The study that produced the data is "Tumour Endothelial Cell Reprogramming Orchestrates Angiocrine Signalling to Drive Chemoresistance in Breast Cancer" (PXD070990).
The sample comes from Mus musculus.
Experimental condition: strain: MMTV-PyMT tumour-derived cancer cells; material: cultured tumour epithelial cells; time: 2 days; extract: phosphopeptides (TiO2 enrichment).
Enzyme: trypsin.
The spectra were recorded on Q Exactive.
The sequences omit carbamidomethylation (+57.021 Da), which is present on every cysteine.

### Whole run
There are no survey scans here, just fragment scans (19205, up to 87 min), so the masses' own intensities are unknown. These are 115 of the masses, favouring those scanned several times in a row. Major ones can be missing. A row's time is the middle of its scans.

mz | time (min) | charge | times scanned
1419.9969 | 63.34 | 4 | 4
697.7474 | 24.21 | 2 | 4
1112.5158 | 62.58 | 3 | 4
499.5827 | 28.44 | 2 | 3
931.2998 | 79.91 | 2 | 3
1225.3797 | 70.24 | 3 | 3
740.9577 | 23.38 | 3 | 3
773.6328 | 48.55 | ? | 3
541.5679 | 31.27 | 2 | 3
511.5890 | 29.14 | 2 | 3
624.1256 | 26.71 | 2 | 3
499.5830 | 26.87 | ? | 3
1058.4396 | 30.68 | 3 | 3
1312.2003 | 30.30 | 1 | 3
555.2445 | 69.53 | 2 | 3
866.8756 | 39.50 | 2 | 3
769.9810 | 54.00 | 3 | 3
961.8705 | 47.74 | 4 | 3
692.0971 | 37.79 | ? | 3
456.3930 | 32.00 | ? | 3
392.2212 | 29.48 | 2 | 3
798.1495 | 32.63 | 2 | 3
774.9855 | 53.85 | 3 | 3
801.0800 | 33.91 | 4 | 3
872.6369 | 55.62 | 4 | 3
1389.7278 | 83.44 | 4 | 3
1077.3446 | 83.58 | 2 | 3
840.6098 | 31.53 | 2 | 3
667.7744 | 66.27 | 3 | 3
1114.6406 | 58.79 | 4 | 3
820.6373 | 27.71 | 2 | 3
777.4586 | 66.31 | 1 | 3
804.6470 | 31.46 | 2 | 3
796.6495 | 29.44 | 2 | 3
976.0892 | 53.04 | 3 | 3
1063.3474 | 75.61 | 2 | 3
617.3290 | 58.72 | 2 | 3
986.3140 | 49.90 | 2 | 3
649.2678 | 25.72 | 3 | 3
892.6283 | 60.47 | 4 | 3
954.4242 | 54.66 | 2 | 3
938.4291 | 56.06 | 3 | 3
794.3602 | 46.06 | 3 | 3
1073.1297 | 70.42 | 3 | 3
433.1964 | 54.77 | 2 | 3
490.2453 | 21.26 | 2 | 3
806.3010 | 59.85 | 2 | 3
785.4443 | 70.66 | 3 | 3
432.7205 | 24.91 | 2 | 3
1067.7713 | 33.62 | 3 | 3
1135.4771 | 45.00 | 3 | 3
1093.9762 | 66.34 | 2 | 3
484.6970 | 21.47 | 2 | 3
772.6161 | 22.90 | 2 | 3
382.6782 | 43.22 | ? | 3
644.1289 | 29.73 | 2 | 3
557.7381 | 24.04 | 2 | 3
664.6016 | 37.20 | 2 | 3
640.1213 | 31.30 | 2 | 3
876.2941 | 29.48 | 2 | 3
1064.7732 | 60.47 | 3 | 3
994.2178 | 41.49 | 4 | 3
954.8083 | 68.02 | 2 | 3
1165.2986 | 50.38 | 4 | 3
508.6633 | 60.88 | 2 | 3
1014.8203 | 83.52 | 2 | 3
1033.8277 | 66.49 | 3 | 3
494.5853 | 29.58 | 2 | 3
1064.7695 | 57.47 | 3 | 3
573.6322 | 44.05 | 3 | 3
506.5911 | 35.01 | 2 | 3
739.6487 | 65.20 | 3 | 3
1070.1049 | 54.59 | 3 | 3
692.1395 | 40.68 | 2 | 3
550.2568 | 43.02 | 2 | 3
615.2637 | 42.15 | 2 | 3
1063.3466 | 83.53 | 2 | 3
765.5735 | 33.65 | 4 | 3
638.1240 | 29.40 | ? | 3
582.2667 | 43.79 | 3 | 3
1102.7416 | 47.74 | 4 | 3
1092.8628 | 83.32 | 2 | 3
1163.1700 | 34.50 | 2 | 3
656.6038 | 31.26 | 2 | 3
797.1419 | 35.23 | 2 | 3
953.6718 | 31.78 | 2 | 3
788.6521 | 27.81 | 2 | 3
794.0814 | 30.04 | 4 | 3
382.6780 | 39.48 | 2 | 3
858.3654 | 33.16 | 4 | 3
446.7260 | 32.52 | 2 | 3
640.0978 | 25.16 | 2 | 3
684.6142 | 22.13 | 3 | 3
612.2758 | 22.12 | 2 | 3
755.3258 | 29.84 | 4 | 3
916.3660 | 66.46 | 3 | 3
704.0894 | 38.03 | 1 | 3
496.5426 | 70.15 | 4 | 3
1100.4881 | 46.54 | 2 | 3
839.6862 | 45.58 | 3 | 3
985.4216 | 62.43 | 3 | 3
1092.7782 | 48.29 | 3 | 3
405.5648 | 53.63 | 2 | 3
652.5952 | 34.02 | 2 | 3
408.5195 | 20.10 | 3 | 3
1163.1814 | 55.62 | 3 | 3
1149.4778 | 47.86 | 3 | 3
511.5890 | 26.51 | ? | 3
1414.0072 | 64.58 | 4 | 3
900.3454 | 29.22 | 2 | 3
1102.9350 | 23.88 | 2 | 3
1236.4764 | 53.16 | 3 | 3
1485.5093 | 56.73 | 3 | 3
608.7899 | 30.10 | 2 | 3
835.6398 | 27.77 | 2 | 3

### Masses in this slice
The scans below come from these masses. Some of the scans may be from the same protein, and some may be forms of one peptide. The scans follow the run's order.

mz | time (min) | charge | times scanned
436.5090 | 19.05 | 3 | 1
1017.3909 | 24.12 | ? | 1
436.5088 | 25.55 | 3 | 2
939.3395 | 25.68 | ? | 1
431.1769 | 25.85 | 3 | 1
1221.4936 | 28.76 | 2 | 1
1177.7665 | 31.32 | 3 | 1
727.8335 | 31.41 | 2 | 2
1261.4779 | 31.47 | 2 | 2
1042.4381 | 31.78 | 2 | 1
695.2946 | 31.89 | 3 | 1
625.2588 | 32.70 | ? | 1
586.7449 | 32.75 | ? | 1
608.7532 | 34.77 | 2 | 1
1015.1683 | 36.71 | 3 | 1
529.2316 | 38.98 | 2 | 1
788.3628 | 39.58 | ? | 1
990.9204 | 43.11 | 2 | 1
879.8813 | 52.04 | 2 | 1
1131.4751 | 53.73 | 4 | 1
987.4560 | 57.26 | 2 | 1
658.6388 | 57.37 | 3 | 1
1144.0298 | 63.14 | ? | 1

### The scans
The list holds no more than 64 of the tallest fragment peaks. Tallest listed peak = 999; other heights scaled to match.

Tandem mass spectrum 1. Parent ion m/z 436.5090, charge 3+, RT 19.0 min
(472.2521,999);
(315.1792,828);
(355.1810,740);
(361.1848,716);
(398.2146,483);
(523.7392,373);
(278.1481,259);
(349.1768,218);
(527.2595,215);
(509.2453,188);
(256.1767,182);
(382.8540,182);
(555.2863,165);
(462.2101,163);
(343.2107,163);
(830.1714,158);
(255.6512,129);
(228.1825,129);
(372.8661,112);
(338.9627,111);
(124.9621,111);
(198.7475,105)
Shortlist:
* RVSEM[Oxidation]EM[Oxidation]AS[Phospho]R | 99%
From: Fibulin-2 (Fbln2, P37889)
Peaks accounted for:
256.1767 b2
343.2107 b3
472.2521 b4
315.1792 y3-98
462.2101 y4-98
555.2863 b5-64
228.1825 a2

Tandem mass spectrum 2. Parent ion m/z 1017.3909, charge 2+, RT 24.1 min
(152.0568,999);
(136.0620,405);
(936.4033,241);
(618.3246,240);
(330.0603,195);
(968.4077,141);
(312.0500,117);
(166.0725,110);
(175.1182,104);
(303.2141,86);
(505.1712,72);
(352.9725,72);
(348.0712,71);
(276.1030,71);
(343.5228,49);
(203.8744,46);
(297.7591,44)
Shortlist:
* M[Oxidation]QNDSAENET[Phospho]AEGEEKR | 50%
* M[Oxidation]QNDS[Phospho]AENETAEGEEKR | 40%
From: Caldesmon 1 (Cald1, E9QA16)
Peaks accounted for, assuming the first:
175.1182 y1
303.2141 y2
618.3246 y5
276.1030 b2
505.1712 b4
968.4077 parent-98(2+)

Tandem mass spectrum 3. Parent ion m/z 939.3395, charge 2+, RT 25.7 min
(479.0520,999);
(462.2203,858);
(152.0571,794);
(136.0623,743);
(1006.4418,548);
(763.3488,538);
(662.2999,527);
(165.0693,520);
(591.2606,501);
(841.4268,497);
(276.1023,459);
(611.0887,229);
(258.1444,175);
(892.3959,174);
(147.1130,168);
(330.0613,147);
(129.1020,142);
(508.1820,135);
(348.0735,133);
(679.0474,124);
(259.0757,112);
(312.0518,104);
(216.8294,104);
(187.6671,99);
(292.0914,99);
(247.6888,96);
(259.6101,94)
Shortlist:
* M[Oxidation]QNDS[Phospho]AENETAEGEEK | 99%
From: Caldesmon 1 (Cald1, E9QA16)
Peaks accounted for:
147.1130 y1
462.2203 y4
591.2606 y5
662.2999 y6
763.3488 y7
892.3959 y8
1006.4418 y9
276.1023 b2
129.1020 y1-18
258.1444 y2-18
259.0757 b2-17

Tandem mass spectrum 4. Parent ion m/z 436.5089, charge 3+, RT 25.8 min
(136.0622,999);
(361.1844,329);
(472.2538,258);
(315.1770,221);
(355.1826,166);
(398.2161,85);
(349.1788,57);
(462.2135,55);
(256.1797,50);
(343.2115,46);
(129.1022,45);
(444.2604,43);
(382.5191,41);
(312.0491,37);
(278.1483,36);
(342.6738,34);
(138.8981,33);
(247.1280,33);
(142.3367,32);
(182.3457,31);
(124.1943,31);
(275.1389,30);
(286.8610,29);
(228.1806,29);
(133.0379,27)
The same precursor as scan 1, but 7 min later. Recurring here: scan 1's b2, b3 and b4.
Shortlist:
* RVSEM[Oxidation]EM[Oxidation]AS[Phospho]R | 99%
From: Fibulin-2 (Fbln2, P37889)
Peaks accounted for:
256.1797 b2
343.2115 b3
472.2538 b4
315.1770 y3-98
462.2135 y4-98
228.1806 a2

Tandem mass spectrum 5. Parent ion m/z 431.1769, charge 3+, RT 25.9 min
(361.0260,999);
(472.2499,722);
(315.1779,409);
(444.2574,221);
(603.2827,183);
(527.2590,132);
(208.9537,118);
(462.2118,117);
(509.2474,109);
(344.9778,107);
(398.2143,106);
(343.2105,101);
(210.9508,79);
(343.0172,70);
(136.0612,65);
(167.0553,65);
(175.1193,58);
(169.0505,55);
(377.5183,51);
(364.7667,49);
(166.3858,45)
Shortlist:
* RVSEMEM[Oxidation]AS[Phospho]R | 98%
From: Fibulin-2 (Fbln2, P37889)
Peaks accounted for:
175.1193 y1
343.2105 b3
472.2499 b4
603.2827 b5
315.1779 y3-98
462.2118 y4-98
444.2574 a4

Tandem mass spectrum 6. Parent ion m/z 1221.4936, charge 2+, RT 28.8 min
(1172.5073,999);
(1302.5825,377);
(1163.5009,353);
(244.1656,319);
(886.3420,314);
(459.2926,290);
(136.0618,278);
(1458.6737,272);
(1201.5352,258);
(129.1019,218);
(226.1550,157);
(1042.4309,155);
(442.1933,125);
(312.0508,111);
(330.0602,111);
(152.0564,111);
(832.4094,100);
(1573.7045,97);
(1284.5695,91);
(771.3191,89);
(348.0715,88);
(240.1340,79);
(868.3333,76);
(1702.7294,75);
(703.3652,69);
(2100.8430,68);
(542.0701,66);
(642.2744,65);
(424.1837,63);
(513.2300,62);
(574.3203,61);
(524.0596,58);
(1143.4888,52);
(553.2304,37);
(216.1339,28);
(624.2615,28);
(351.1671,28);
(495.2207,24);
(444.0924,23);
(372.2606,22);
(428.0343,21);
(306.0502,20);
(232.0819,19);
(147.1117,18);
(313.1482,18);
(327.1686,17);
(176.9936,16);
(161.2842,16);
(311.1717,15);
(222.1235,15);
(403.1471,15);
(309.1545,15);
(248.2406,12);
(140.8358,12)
Shortlist:
* [Gln->pyro-Glu]-QKSDAEEDGVTGS[Phospho]QDEEDSKPK | 98%
From: Calnexin (Canx, P35564)
Peaks accounted for:
147.1117 y1
244.1656 y2
372.2606 y3
459.2926 y4
574.3203 y5
703.3652 y6
832.4094 y7
240.1340 b2
327.1686 b3
442.1933 b4
513.2300 b5
642.2744 b6
771.3191 b7
886.3420 b8
1042.4309 b10
1143.4888 b11
129.1019 y1-18
226.1550 y2-18
1201.5352 y11-98
1302.5825 y12-98
1458.6737 y14-98
1573.7045 y15-98
1702.7294 y16-98
222.1235 b2-18
309.1545 b3-18
424.1837 b4-18
495.2207 b5-18
624.2615 b6-18
868.3333 b8-18
2100.8430 b20-98
1172.5073 parent-98(2+)
216.1339 int(KS)
403.1471 int(SDAE)

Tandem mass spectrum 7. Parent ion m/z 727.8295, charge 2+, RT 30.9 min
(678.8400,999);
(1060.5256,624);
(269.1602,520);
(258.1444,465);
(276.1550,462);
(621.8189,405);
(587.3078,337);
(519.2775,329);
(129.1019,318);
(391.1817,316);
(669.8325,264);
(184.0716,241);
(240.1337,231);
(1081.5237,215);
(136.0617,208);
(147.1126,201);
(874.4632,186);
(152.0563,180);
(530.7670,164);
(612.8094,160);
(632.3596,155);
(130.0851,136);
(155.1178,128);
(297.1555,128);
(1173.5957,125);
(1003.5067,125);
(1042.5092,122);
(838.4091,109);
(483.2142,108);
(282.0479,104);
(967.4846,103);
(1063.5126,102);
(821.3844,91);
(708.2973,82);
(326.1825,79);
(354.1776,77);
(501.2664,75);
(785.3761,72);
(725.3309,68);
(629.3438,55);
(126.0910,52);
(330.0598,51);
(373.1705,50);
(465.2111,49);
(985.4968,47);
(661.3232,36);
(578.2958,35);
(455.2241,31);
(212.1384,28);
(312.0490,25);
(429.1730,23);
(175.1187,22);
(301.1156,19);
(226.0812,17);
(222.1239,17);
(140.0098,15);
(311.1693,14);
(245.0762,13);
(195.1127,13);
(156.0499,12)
Shortlist:
* GGS[Phospho]LGENQIKDEK | 99%
From: Caldesmon 1 (Cald1, E9QA16)
Peaks accounted for:
147.1126 y1
276.1550 y2
391.1817 y3
519.2775 y4
632.3596 y5
874.4632 y7
1003.5067 y8
1060.5256 y9
530.7670 y9(2+)
587.3078 y10(2+)
282.0479 b3
129.1019 y1-18
130.0851 y1-17
258.1444 y2-18
373.1705 y3-18
501.2664 y4-18
985.4968 y8-18
1042.5092 y9-18
621.8189 y11-98(2+)
184.0716 b3-98
297.1555 b4-98
354.1776 b5-98
483.2142 b6-98
838.4091 b9-98
1081.5237 b11-98
678.8400 parent-98(2+)
245.0762 int(DE)
301.1156 int(GEN)
429.1730 int(GENQ)

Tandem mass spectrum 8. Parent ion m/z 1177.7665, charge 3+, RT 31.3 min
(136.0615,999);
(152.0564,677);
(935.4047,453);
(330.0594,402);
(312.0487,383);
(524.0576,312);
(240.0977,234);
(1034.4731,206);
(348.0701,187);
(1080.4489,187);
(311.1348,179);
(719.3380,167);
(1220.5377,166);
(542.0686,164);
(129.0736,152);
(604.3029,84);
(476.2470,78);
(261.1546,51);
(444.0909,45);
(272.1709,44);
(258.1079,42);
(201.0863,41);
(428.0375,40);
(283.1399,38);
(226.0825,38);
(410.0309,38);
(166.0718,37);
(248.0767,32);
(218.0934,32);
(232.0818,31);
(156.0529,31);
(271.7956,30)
Shortlist:
* EQAEM[Oxidation]DDADNS[Phospho]EKS[Phospho]VNEENGEVSEDQSQNK | 90%
From: Serine/threonine-protein kinase PRP4 homolog (Prp4k, Q61136)
Peaks accounted for:
261.1546 y2
476.2470 y4
604.3029 y5
935.4047 y8
1034.4731 y9
1220.5377 y11
258.1079 b2
240.0977 b2-18
311.1348 b3-18

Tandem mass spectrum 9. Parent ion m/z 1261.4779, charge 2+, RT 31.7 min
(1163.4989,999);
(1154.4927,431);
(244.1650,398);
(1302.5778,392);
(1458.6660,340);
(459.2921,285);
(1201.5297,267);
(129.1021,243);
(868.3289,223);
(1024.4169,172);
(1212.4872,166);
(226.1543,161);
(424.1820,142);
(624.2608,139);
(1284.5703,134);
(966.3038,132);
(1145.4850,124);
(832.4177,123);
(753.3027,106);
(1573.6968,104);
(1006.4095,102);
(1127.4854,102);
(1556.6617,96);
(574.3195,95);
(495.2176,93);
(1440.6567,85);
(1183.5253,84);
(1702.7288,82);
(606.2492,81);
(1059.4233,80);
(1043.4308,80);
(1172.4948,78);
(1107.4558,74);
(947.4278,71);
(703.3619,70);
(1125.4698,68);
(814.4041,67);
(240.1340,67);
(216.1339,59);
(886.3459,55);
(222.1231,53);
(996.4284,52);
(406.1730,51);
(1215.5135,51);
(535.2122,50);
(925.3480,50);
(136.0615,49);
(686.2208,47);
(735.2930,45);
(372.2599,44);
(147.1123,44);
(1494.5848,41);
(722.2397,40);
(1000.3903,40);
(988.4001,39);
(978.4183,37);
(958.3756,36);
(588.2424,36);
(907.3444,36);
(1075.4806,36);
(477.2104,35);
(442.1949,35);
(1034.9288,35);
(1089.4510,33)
Relative to scan 6, the neutral mass is about 79.97 Da heavier. Recurring here: scan 6's b2, y1, y2, y3, y4, y5 and y6. Shifted by that mass: scan 6's b6 to 722.2397, b8 to 966.3038.
Shortlist:
* [Gln->pyro-Glu]-QKS[Phospho]DAEEDGVTGS[Phospho]QDEEDSKPK | 99%
From: Calnexin (Canx, P35564)
Peaks accounted for:
147.1123 y1
244.1650 y2
372.2599 y3
459.2921 y4
574.3195 y5
703.3619 y6
947.4278 y8
1075.4806 y9
1556.6617 y14
240.1340 b2
722.2397 b6
966.3038 b8
129.1021 y1-18
226.1543 y2-18
1201.5297 y11-98
1302.5778 y12-98
1458.6660 y14-98
1573.6968 y15-98
1702.7288 y16-98
222.1231 b2-18
424.1820 b4-98
495.2176 b5-98
624.2608 b6-98
753.3027 b7-98
868.3289 b8-98
925.3480 b9-98
1024.4169 b10-98
1125.4698 b11-98
1212.4872 parent-98(2+)
216.1339 int(SK)

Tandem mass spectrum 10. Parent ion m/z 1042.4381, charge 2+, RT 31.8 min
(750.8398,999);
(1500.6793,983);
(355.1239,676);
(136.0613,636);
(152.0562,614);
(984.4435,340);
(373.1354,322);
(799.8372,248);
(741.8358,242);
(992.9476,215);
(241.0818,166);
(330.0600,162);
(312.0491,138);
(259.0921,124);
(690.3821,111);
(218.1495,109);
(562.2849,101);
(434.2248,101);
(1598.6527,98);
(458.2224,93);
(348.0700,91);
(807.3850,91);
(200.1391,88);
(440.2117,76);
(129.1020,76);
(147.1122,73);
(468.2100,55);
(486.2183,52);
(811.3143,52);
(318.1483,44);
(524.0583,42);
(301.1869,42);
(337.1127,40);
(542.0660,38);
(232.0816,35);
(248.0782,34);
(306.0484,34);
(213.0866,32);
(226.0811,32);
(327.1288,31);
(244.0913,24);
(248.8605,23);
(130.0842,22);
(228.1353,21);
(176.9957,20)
Shortlist:
* EENLPEES[Phospho]EEQKQSEAK | 99%
From: Golgi integral membrane protein 4 (Golim4, Q8BXA1)
Peaks accounted for:
147.1122 y1
218.1495 y2
434.2248 y4
562.2849 y5
690.3821 y6
1598.6527 y13
799.8372 y13(2+)
259.0921 b2
373.1354 b3
486.2183 b4
129.1020 y1-18
130.0842 y1-17
200.1391 y2-18
1500.6793 y13-98
750.8398 y13-98(2+)
807.3850 y14-98(2+)
241.0818 b2-18
355.1239 b3-18
468.2100 b4-18
458.2224 a4
226.0811 int(EN-18)
228.1353 int(NL)
244.0913 int(EN)

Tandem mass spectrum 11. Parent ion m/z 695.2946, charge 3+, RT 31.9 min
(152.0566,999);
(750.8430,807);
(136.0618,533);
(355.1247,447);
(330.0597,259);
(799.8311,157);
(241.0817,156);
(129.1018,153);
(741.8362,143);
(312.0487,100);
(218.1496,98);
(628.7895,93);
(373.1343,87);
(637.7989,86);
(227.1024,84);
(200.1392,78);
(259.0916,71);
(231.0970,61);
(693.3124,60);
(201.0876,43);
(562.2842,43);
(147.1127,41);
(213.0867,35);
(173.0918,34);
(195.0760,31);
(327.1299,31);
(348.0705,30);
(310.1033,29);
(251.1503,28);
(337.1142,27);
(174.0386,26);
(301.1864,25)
Same neutral mass as scan 10, at another charge and at about the same time. Recurring here: that scan's b2, b3, y1, y2, y5 and y13(2+).
Shortlist:
* EENLPEES[Phospho]EEQKQSEAK | 80%
* EENLPEESEEQKQS[Phospho]EAK | 10%
From: Golgi integral membrane protein 4 (Golim4, Q8BXA1)
Peaks accounted for, assuming the first:
147.1127 y1
218.1496 y2
562.2842 y5
799.8311 y13(2+)
259.0916 b2
373.1343 b3
129.1018 y1-18
200.1392 y2-18
637.7989 y11-98(2+)
750.8430 y13-98(2+)
241.0817 b2-18
355.1247 b3-18
231.0970 a2
173.0918 int(EA-28)
201.0876 int(EA)
227.1024 int(PE)

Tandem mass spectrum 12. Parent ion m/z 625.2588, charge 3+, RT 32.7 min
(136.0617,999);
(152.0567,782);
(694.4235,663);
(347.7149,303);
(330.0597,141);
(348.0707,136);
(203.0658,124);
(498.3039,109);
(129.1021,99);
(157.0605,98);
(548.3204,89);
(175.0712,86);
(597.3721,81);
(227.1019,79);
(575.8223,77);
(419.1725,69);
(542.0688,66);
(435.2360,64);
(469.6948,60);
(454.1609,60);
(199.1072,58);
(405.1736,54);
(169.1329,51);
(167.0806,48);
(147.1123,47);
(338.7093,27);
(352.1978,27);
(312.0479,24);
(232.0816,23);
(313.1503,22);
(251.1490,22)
Shortlist:
* SDDSKSS[Phospho]S[Phospho]PEPVTHLK | 25%
* SDDS[Phospho]KSSS[Phospho]PEPVTHLK | 25%
* SDDSKS[Phospho]SS[Phospho]PEPVTHLK | 20%
* SDDS[Phospho]KSS[Phospho]SPEPVTHLK | 5%
From: Rho GTPase-activating protein 1 (Arhgap1, Q5FWK3), if the peptide is right
Peaks accounted for, assuming the first:
147.1123 y1
498.3039 y4
597.3721 y5
694.4235 y6
347.7149 y6(2+)
203.0658 b2
129.1021 y1-18
338.7093 y6-18(2+)
175.0712 a2
352.1978 int(THL)
435.2360 int(PVTH)
548.3204 int(PVTHL)

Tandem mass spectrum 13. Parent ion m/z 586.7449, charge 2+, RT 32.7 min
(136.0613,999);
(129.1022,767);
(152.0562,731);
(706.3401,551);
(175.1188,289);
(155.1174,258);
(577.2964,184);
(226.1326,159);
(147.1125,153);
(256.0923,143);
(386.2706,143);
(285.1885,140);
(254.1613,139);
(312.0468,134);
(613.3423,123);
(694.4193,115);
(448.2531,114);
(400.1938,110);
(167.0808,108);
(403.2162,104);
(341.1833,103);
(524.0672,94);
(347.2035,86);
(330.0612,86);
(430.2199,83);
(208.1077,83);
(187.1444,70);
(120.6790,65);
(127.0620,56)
Shortlist:
* ADS[Phospho]IEETATR | 99%
From: A-kinase anchor protein 13 (Akap13, E9Q394)
Peaks accounted for:
175.1188 y1
347.2035 y3
448.2531 y4
577.2964 y5
706.3401 y6
256.0923 b3-98

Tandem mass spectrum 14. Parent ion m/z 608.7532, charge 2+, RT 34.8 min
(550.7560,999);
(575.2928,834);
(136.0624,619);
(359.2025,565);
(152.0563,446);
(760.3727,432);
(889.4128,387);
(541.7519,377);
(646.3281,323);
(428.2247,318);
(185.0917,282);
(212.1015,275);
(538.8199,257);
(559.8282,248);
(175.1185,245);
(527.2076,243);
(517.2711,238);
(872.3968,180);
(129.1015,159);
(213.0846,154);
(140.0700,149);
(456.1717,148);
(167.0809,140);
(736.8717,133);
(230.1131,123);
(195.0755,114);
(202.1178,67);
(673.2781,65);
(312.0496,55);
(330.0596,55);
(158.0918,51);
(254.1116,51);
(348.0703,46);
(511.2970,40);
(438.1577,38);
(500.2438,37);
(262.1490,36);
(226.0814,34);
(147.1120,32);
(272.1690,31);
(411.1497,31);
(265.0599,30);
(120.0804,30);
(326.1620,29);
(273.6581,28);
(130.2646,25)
Shortlist:
* QTENAFS[Phospho]PSR | 99%
From: Caldesmon 1 (Cald1, E9QA16)
Peaks accounted for:
175.1185 y1
262.1490 y2
359.2025 y3
230.1131 b2
158.0918 y1-17
428.2247 y4-98
575.2928 y5-98
646.3281 y6-98
760.3727 y7-98
889.4128 y8-98
212.1015 b2-18
213.0846 b2-17
456.1717 b4-17
527.2076 b5-17
202.1178 a2
167.0809 int(PS-18)
185.0917 int(PS)
265.0599 int(S[Phospho]P)
120.0804 Imm-F

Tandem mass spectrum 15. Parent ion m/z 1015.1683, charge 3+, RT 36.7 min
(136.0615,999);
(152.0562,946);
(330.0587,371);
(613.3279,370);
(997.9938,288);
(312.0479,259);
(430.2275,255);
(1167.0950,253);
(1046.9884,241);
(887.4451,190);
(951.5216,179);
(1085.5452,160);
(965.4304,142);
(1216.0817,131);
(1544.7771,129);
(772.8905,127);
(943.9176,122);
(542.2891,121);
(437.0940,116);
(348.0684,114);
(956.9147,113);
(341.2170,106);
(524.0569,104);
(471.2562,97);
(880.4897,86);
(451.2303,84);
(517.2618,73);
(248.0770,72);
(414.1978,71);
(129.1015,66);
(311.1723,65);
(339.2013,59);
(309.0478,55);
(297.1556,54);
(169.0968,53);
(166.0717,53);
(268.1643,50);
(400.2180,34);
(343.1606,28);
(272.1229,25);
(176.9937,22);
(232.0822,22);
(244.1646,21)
Shortlist:
* KAEAAAAPAVAPGPAQPGHVS[Phospho]PTPATTSPGEK | 90%
From: Numb-like protein (Numbl, O08919)
Peaks accounted for:
430.2275 y4
517.2618 y5
887.4451 y9
1085.5452 y11
1046.9884 y21(2+)
1216.0817 y25(2+)
400.2180 b4
471.2562 b5
542.2891 b6
613.3279 b7
880.4897 b10
951.5216 b11
129.1015 y1-18
1544.7771 y16-98
772.8905 y16-98(2+)
997.9938 y21-98(2+)
1167.0950 y25-98(2+)
311.1723 b3-18
169.0968 int(AP)
268.1643 int(PAV)
272.1229 int(AEA)
297.1556 int(PAQ)
339.2013 int(APAV)
343.1606 int(AEAA)
451.2303 int(PGPAQ)

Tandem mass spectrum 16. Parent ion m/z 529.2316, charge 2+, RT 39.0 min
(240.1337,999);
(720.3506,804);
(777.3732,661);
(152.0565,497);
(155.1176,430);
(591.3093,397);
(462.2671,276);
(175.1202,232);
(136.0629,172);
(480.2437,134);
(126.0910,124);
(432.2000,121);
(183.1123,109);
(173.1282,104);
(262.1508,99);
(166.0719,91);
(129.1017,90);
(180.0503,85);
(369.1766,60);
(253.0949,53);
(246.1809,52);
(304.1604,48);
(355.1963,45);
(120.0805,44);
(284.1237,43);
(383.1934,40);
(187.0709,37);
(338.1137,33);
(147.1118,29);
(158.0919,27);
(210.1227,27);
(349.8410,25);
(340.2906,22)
Shortlist:
* S[Phospho]LGEESLSR | 99%
From: 1-phosphatidylinositol 4,5-bisphosphate phosphodiesterase beta-3 (Plcb3, P51432)
Peaks accounted for:
175.1202 y1
262.1508 y2
462.2671 y4
591.3093 y5
720.3506 y6
777.3732 y7
338.1137 b3
158.0919 y1-17
183.1123 b2-98
240.1337 b3-98
369.1766 b4-98
253.0949 a2
480.2437 parent-98(2+)
187.0709 int(GE)

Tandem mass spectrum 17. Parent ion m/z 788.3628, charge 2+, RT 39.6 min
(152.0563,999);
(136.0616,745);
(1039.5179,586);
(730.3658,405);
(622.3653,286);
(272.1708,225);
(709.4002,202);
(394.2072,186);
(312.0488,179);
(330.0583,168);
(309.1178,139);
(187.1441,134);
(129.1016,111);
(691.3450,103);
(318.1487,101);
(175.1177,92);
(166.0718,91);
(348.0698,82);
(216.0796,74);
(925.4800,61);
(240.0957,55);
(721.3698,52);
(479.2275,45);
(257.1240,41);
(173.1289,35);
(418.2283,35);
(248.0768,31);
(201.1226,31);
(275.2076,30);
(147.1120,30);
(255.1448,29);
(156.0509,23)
Shortlist:
* QQS[Phospho]LGGSESPGPVPR | 99%
From: FHF complex subunit HOOK-interacting protein 1B (Fhip1b, Q3U2I3)
Peaks accounted for:
175.1177 y1
272.1708 y2
622.3653 y6
709.4002 y7
925.4800 y9
1039.5179 y11
257.1240 b2
255.1448 y2-17
240.0957 b2-17

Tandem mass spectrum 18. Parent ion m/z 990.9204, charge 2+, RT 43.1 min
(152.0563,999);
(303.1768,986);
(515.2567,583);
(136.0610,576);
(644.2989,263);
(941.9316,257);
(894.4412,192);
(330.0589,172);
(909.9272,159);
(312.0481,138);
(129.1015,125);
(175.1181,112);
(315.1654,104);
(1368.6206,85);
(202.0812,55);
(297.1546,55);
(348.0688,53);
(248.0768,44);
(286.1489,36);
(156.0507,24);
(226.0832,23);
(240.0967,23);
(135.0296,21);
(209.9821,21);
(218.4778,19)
Shortlist:
* NSLM[Oxidation]SLS[Phospho]EEHLEPDQR | 55%
* NSLM[Oxidation]S[Phospho]LSEEHLEPDQR | 35%
From: A-kinase anchor protein 13 (Akap13, E9Q394)
Peaks accounted for, assuming the first:
175.1181 y1
303.1768 y2
515.2567 y4
644.2989 y5
894.4412 y7
202.0812 b2
315.1654 b3
286.1489 y2-17
297.1546 b3-18
941.9316 parent-98(2+)

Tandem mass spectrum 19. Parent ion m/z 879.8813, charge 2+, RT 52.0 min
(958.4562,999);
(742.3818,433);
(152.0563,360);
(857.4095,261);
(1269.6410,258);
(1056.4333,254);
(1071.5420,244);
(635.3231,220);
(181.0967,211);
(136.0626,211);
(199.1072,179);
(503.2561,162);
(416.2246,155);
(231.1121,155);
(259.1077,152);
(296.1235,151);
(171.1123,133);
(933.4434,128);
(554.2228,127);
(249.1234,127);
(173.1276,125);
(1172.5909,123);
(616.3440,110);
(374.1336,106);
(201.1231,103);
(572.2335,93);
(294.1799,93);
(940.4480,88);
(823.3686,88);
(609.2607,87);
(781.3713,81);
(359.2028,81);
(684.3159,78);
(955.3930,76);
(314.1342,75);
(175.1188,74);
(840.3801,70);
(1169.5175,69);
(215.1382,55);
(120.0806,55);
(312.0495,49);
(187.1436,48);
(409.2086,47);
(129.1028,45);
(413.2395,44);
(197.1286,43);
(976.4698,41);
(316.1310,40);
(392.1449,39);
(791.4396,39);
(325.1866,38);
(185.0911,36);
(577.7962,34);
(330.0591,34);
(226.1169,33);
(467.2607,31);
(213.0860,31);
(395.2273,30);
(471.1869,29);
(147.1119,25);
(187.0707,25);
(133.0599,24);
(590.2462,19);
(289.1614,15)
Shortlist:
* EFDPTITDGS[Phospho]LSGPSR | 99%
From: Caldesmon 1 (Cald1, E9QA16)
Peaks accounted for:
175.1188 y1
359.2028 y3
416.2246 y4
503.2561 y5
616.3440 y6
955.3930 y9
1056.4333 y10
1169.5175 y11
684.3159 y13(2+)
392.1449 b3
590.2462 b5
742.3818 y8-98
857.4095 y9-98
958.4562 y10-98
1071.5420 y11-98
1172.5909 y12-98
1269.6410 y13-98
635.3231 y13-98(2+)
259.1077 b2-18
374.1336 b3-18
471.1869 b4-18
572.2335 b5-18
249.1234 a2
171.1123 int(PT-28)
173.1276 int(LS-28)
181.0967 int(PT-18)
185.0911 int(PS)
187.1436 int(TI-28)
197.1286 int(TI-18)
199.1072 int(PT)
201.1231 int(LS)
213.0860 int(DP)
215.1382 int(TI)
296.1235 int(DPT-18)
314.1342 int(DPT)
413.2395 int(PTIT)
120.0806 Imm-F

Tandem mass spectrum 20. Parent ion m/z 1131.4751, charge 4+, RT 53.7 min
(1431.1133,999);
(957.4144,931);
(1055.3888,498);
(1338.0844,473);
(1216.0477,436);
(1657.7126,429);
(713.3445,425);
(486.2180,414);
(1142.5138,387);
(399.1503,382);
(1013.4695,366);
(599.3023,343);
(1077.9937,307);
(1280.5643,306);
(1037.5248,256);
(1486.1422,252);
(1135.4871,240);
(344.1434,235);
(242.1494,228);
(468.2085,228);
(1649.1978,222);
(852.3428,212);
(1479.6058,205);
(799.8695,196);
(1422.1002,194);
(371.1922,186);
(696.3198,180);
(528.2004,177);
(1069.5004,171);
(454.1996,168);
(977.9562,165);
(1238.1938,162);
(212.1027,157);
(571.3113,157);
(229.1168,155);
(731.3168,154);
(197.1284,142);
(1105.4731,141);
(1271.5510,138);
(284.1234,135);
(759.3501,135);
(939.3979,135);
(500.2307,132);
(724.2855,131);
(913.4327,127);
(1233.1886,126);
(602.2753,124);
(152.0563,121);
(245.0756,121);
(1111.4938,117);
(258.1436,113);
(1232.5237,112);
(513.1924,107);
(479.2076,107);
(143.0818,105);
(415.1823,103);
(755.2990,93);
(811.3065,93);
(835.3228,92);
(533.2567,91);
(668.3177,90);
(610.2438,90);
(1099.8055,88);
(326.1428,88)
Shortlist:
* AAVEDINPADDPNNQGEDEFEEAEQVREENLPEES[Phospho]EEQK | 99%
From: Golgi integral membrane protein 4 (Golim4, Q8BXA1)
Peaks accounted for:
533.2567 y4
1055.3888 y8
528.2004 y8(2+)
143.0818 b2
242.1494 b3
371.1922 b4
486.2180 b5
599.3023 b6
713.3445 b7
1111.4938 b11
258.1436 y2-17
602.2753 y5-98
731.3168 y6-98
957.4144 y8-98
479.2076 y8-98(2+)
799.8695 y13-98(2+)
913.4327 y15-98(2+)
977.9562 y16-98(2+)
1013.4695 y17-98(2+)
1077.9937 y18-98(2+)
1142.5138 y19-98(2+)
1216.0477 y20-98(2+)
1280.5643 y21-98(2+)
1338.0844 y22-98(2+)
1431.1133 y24-98(2+)
1657.7126 y28-98(2+)
468.2085 b5-18
696.3198 b7-17
571.3113 a6
212.1027 int(NP)
229.1168 int(VE)
245.0756 int(ED)
284.1234 int(PAD)
326.1428 int(PNN)
344.1434 int(VED)
399.1503 int(PADD)
415.1823 int(AVED)
610.2438 int(PADDPN)

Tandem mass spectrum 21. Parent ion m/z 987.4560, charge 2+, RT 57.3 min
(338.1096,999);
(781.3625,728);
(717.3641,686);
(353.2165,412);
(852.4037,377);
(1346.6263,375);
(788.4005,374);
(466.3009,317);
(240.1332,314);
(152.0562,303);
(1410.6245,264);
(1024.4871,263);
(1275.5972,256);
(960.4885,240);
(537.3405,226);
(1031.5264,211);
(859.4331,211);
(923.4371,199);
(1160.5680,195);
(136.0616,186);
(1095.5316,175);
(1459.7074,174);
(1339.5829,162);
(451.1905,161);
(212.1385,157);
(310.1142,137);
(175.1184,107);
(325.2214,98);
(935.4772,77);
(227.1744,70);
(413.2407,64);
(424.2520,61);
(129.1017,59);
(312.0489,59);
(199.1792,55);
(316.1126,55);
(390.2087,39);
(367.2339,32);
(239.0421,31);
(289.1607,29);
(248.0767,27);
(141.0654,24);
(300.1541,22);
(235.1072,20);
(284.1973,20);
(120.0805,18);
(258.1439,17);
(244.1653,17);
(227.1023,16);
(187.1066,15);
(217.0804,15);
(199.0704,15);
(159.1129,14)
Shortlist:
* S[Phospho]AVLLADEATAAPM[Oxidation]FTNR | 99%
From: A-kinase anchor protein 13 (Akap13, E9Q394)
Peaks accounted for:
175.1184 y1
289.1607 y2
390.2087 y3
781.3625 y6
852.4037 y7
923.4371 y8
1024.4871 y9
1095.5316 y10
1339.5829 y12
1410.6245 y13
239.0421 b2
338.1096 b3
451.1905 b4
717.3641 y6-64
788.4005 y7-64
960.4885 y9-64
1031.5264 y10-64
1160.5680 y11-64
1275.5972 y12-64
1346.6263 y13-64
1459.7074 y14-64
859.4331 y16-18(2+)
141.0654 b2-98
240.1332 b3-98
353.2165 b4-98
466.3009 b5-98
537.3405 b6-98
310.1142 a3
199.1792 int(LL-28)
227.1744 int(LL)
284.1973 int(AVL)
300.1541 int(LAD)
316.1126 int(ADE)
413.2407 int(LLAD)
120.0805 Imm-F

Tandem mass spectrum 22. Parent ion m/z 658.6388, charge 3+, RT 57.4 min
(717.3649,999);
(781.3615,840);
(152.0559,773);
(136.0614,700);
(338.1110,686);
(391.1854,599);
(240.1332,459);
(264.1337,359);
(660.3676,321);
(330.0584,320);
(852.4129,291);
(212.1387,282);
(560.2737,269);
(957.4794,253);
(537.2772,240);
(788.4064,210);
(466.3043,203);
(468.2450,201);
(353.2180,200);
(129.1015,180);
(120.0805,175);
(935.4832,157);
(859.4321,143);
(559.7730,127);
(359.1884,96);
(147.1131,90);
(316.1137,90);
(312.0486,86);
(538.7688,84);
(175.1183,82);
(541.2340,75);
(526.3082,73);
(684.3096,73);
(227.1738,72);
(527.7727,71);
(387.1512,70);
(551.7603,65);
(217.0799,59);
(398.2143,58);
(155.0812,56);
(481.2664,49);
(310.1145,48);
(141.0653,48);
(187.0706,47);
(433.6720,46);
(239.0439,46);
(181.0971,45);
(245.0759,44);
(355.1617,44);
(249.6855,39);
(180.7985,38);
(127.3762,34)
Same neutral mass as scan 21, at another charge and at about the same time. The peaks in common include that scan's b2, b3, y1, y6 and y7.
Shortlist:
* S[Phospho]AVLLADEATAAPM[Oxidation]FTNR | 99%
From: A-kinase anchor protein 13 (Akap13, E9Q394)
Peaks accounted for:
175.1183 y1
537.2772 y4
684.3096 y5
781.3615 y6
391.1854 y6(2+)
852.4129 y7
239.0439 b2
338.1110 b3
717.3649 y6-64
359.1884 y6-64(2+)
788.4064 y7-64
859.4321 y16-18(2+)
141.0653 b2-98
240.1332 b3-98
353.2180 b4-98
466.3043 b5-98
310.1145 a3
316.1137 int(ADE)
387.1512 int(ADEA)
120.0805 Imm-F

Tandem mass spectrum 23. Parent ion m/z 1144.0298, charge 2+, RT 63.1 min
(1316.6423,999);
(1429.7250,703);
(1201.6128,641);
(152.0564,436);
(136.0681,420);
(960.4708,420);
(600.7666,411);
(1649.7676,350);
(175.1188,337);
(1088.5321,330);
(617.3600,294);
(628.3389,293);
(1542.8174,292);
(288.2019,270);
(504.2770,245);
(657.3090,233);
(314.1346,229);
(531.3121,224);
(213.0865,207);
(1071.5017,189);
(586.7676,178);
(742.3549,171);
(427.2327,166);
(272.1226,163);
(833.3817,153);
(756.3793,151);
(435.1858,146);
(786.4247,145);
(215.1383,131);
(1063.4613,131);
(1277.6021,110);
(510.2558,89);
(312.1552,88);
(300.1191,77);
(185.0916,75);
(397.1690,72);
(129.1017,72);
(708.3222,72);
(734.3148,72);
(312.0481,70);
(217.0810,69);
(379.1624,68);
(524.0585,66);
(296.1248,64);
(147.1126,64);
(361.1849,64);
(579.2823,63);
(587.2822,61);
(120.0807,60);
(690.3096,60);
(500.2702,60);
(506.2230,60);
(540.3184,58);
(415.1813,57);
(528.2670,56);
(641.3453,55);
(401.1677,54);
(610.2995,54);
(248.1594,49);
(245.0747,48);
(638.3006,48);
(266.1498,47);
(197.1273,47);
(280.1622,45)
Shortlist:
* IPS[Phospho]FLPNSDEFSSPSAPSVTK | 85%
From: A-kinase anchor protein 13 (Akap13, E9Q394)
Peaks accounted for:
147.1126 y1
248.1594 y2
531.3121 y5
786.4247 y8
1649.7676 y16
638.3006 b5
129.1017 y1-18
610.2995 y12-17(2+)
280.1622 b3-98
427.2327 b4-98
540.3184 b5-98
120.0807 Imm-F

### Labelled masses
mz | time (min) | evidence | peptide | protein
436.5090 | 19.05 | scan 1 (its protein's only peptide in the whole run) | RVSEM[Oxidation]EM[Oxidation]AS[Phospho]R | Fbln2 (rests on one peptide)
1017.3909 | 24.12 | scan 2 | M[Oxidation]QNDSAENET[Phospho]AEGEEKR (site uncertain) | Cald1
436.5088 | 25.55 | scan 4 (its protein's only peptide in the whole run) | RVSEM[Oxidation]EM[Oxidation]AS[Phospho]R | Fbln2 (rests on one peptide)
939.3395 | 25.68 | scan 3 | M[Oxidation]QNDS[Phospho]AENETAEGEEK | Cald1
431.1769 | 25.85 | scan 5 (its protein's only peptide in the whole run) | RVSEMEM[Oxidation]AS[Phospho]R | Fbln2 (rests on one peptide)
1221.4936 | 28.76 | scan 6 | [Gln->pyro-Glu]-QKSDAEEDGVTGS[Phospho]QDEEDSKPK | Canx
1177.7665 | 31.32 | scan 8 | EQAEM[Oxidation]DDADNS[Phospho]EKS[Phospho]VNEENGEVSEDQSQNK | Prp4k
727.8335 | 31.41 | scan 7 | GGS[Phospho]LGENQIKDEK | Cald1
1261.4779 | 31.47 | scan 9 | [Gln->pyro-Glu]-QKS[Phospho]DAEEDGVTGS[Phospho]QDEEDSKPK | Canx
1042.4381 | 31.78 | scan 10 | EENLPEES[Phospho]EEQKQSEAK | Golim4
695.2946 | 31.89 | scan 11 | EENLPEES[Phospho]EEQKQSEAK (site uncertain) | Golim4
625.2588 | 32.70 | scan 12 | SDDSKSS[Phospho]S[Phospho]PEPVTHLK (only a guess) | Arhgap1, if the peptide is right
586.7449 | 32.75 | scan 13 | ADS[Phospho]IEETATR | Akap13
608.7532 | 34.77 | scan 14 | QTENAFS[Phospho]PSR | Cald1
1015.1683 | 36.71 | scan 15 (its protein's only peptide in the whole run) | KAEAAAAPAVAPGPAQPGHVS[Phospho]PTPATTSPGEK | Numbl (rests on one peptide)
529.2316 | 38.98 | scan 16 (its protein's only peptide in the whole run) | S[Phospho]LGEESLSR | Plcb3 (rests on one peptide)
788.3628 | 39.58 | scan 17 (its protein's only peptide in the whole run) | QQS[Phospho]LGGSESPGPVPR | Fhip1b (rests on one peptide)
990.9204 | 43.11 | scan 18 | NSLM[Oxidation]SLS[Phospho]EEHLEPDQR (site uncertain) | Akap13
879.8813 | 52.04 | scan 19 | EFDPTITDGS[Phospho]LSGPSR | Cald1
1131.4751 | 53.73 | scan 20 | AAVEDINPADDPNNQGEDEFEEAEQVREENLPEES[Phospho]EEQK | Golim4
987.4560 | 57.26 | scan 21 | S[Phospho]AVLLADEATAAPM[Oxidation]FTNR | Akap13
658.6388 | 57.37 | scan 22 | S[Phospho]AVLLADEATAAPM[Oxidation]FTNR | Akap13
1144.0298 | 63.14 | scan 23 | IPS[Phospho]FLPNSDEFSSPSAPSVTK | Akap13

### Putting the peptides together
- Scans 2, 3, 7, 14 and 19: 5 peptides of Caldesmon 1 (Cald1, E9QA16). These scans cover residues 120-135, 137-153, 198-210 and 248-257 of its 536 residues.
- Scans 10, 11 and 20: 2 peptides of Golgi integral membrane protein 4 (Golim4, Q8BXA1). These scans cover residues 506-549 of its 655 residues.
- Scans 13, 18, 21, 22 and 23: 4 peptides of A-kinase anchor protein 13 (Akap13, E9Q394). These scans cover residues 1216-1225, 1607-1622, 1839-1856 and 2661-2681 of its 2776 residues.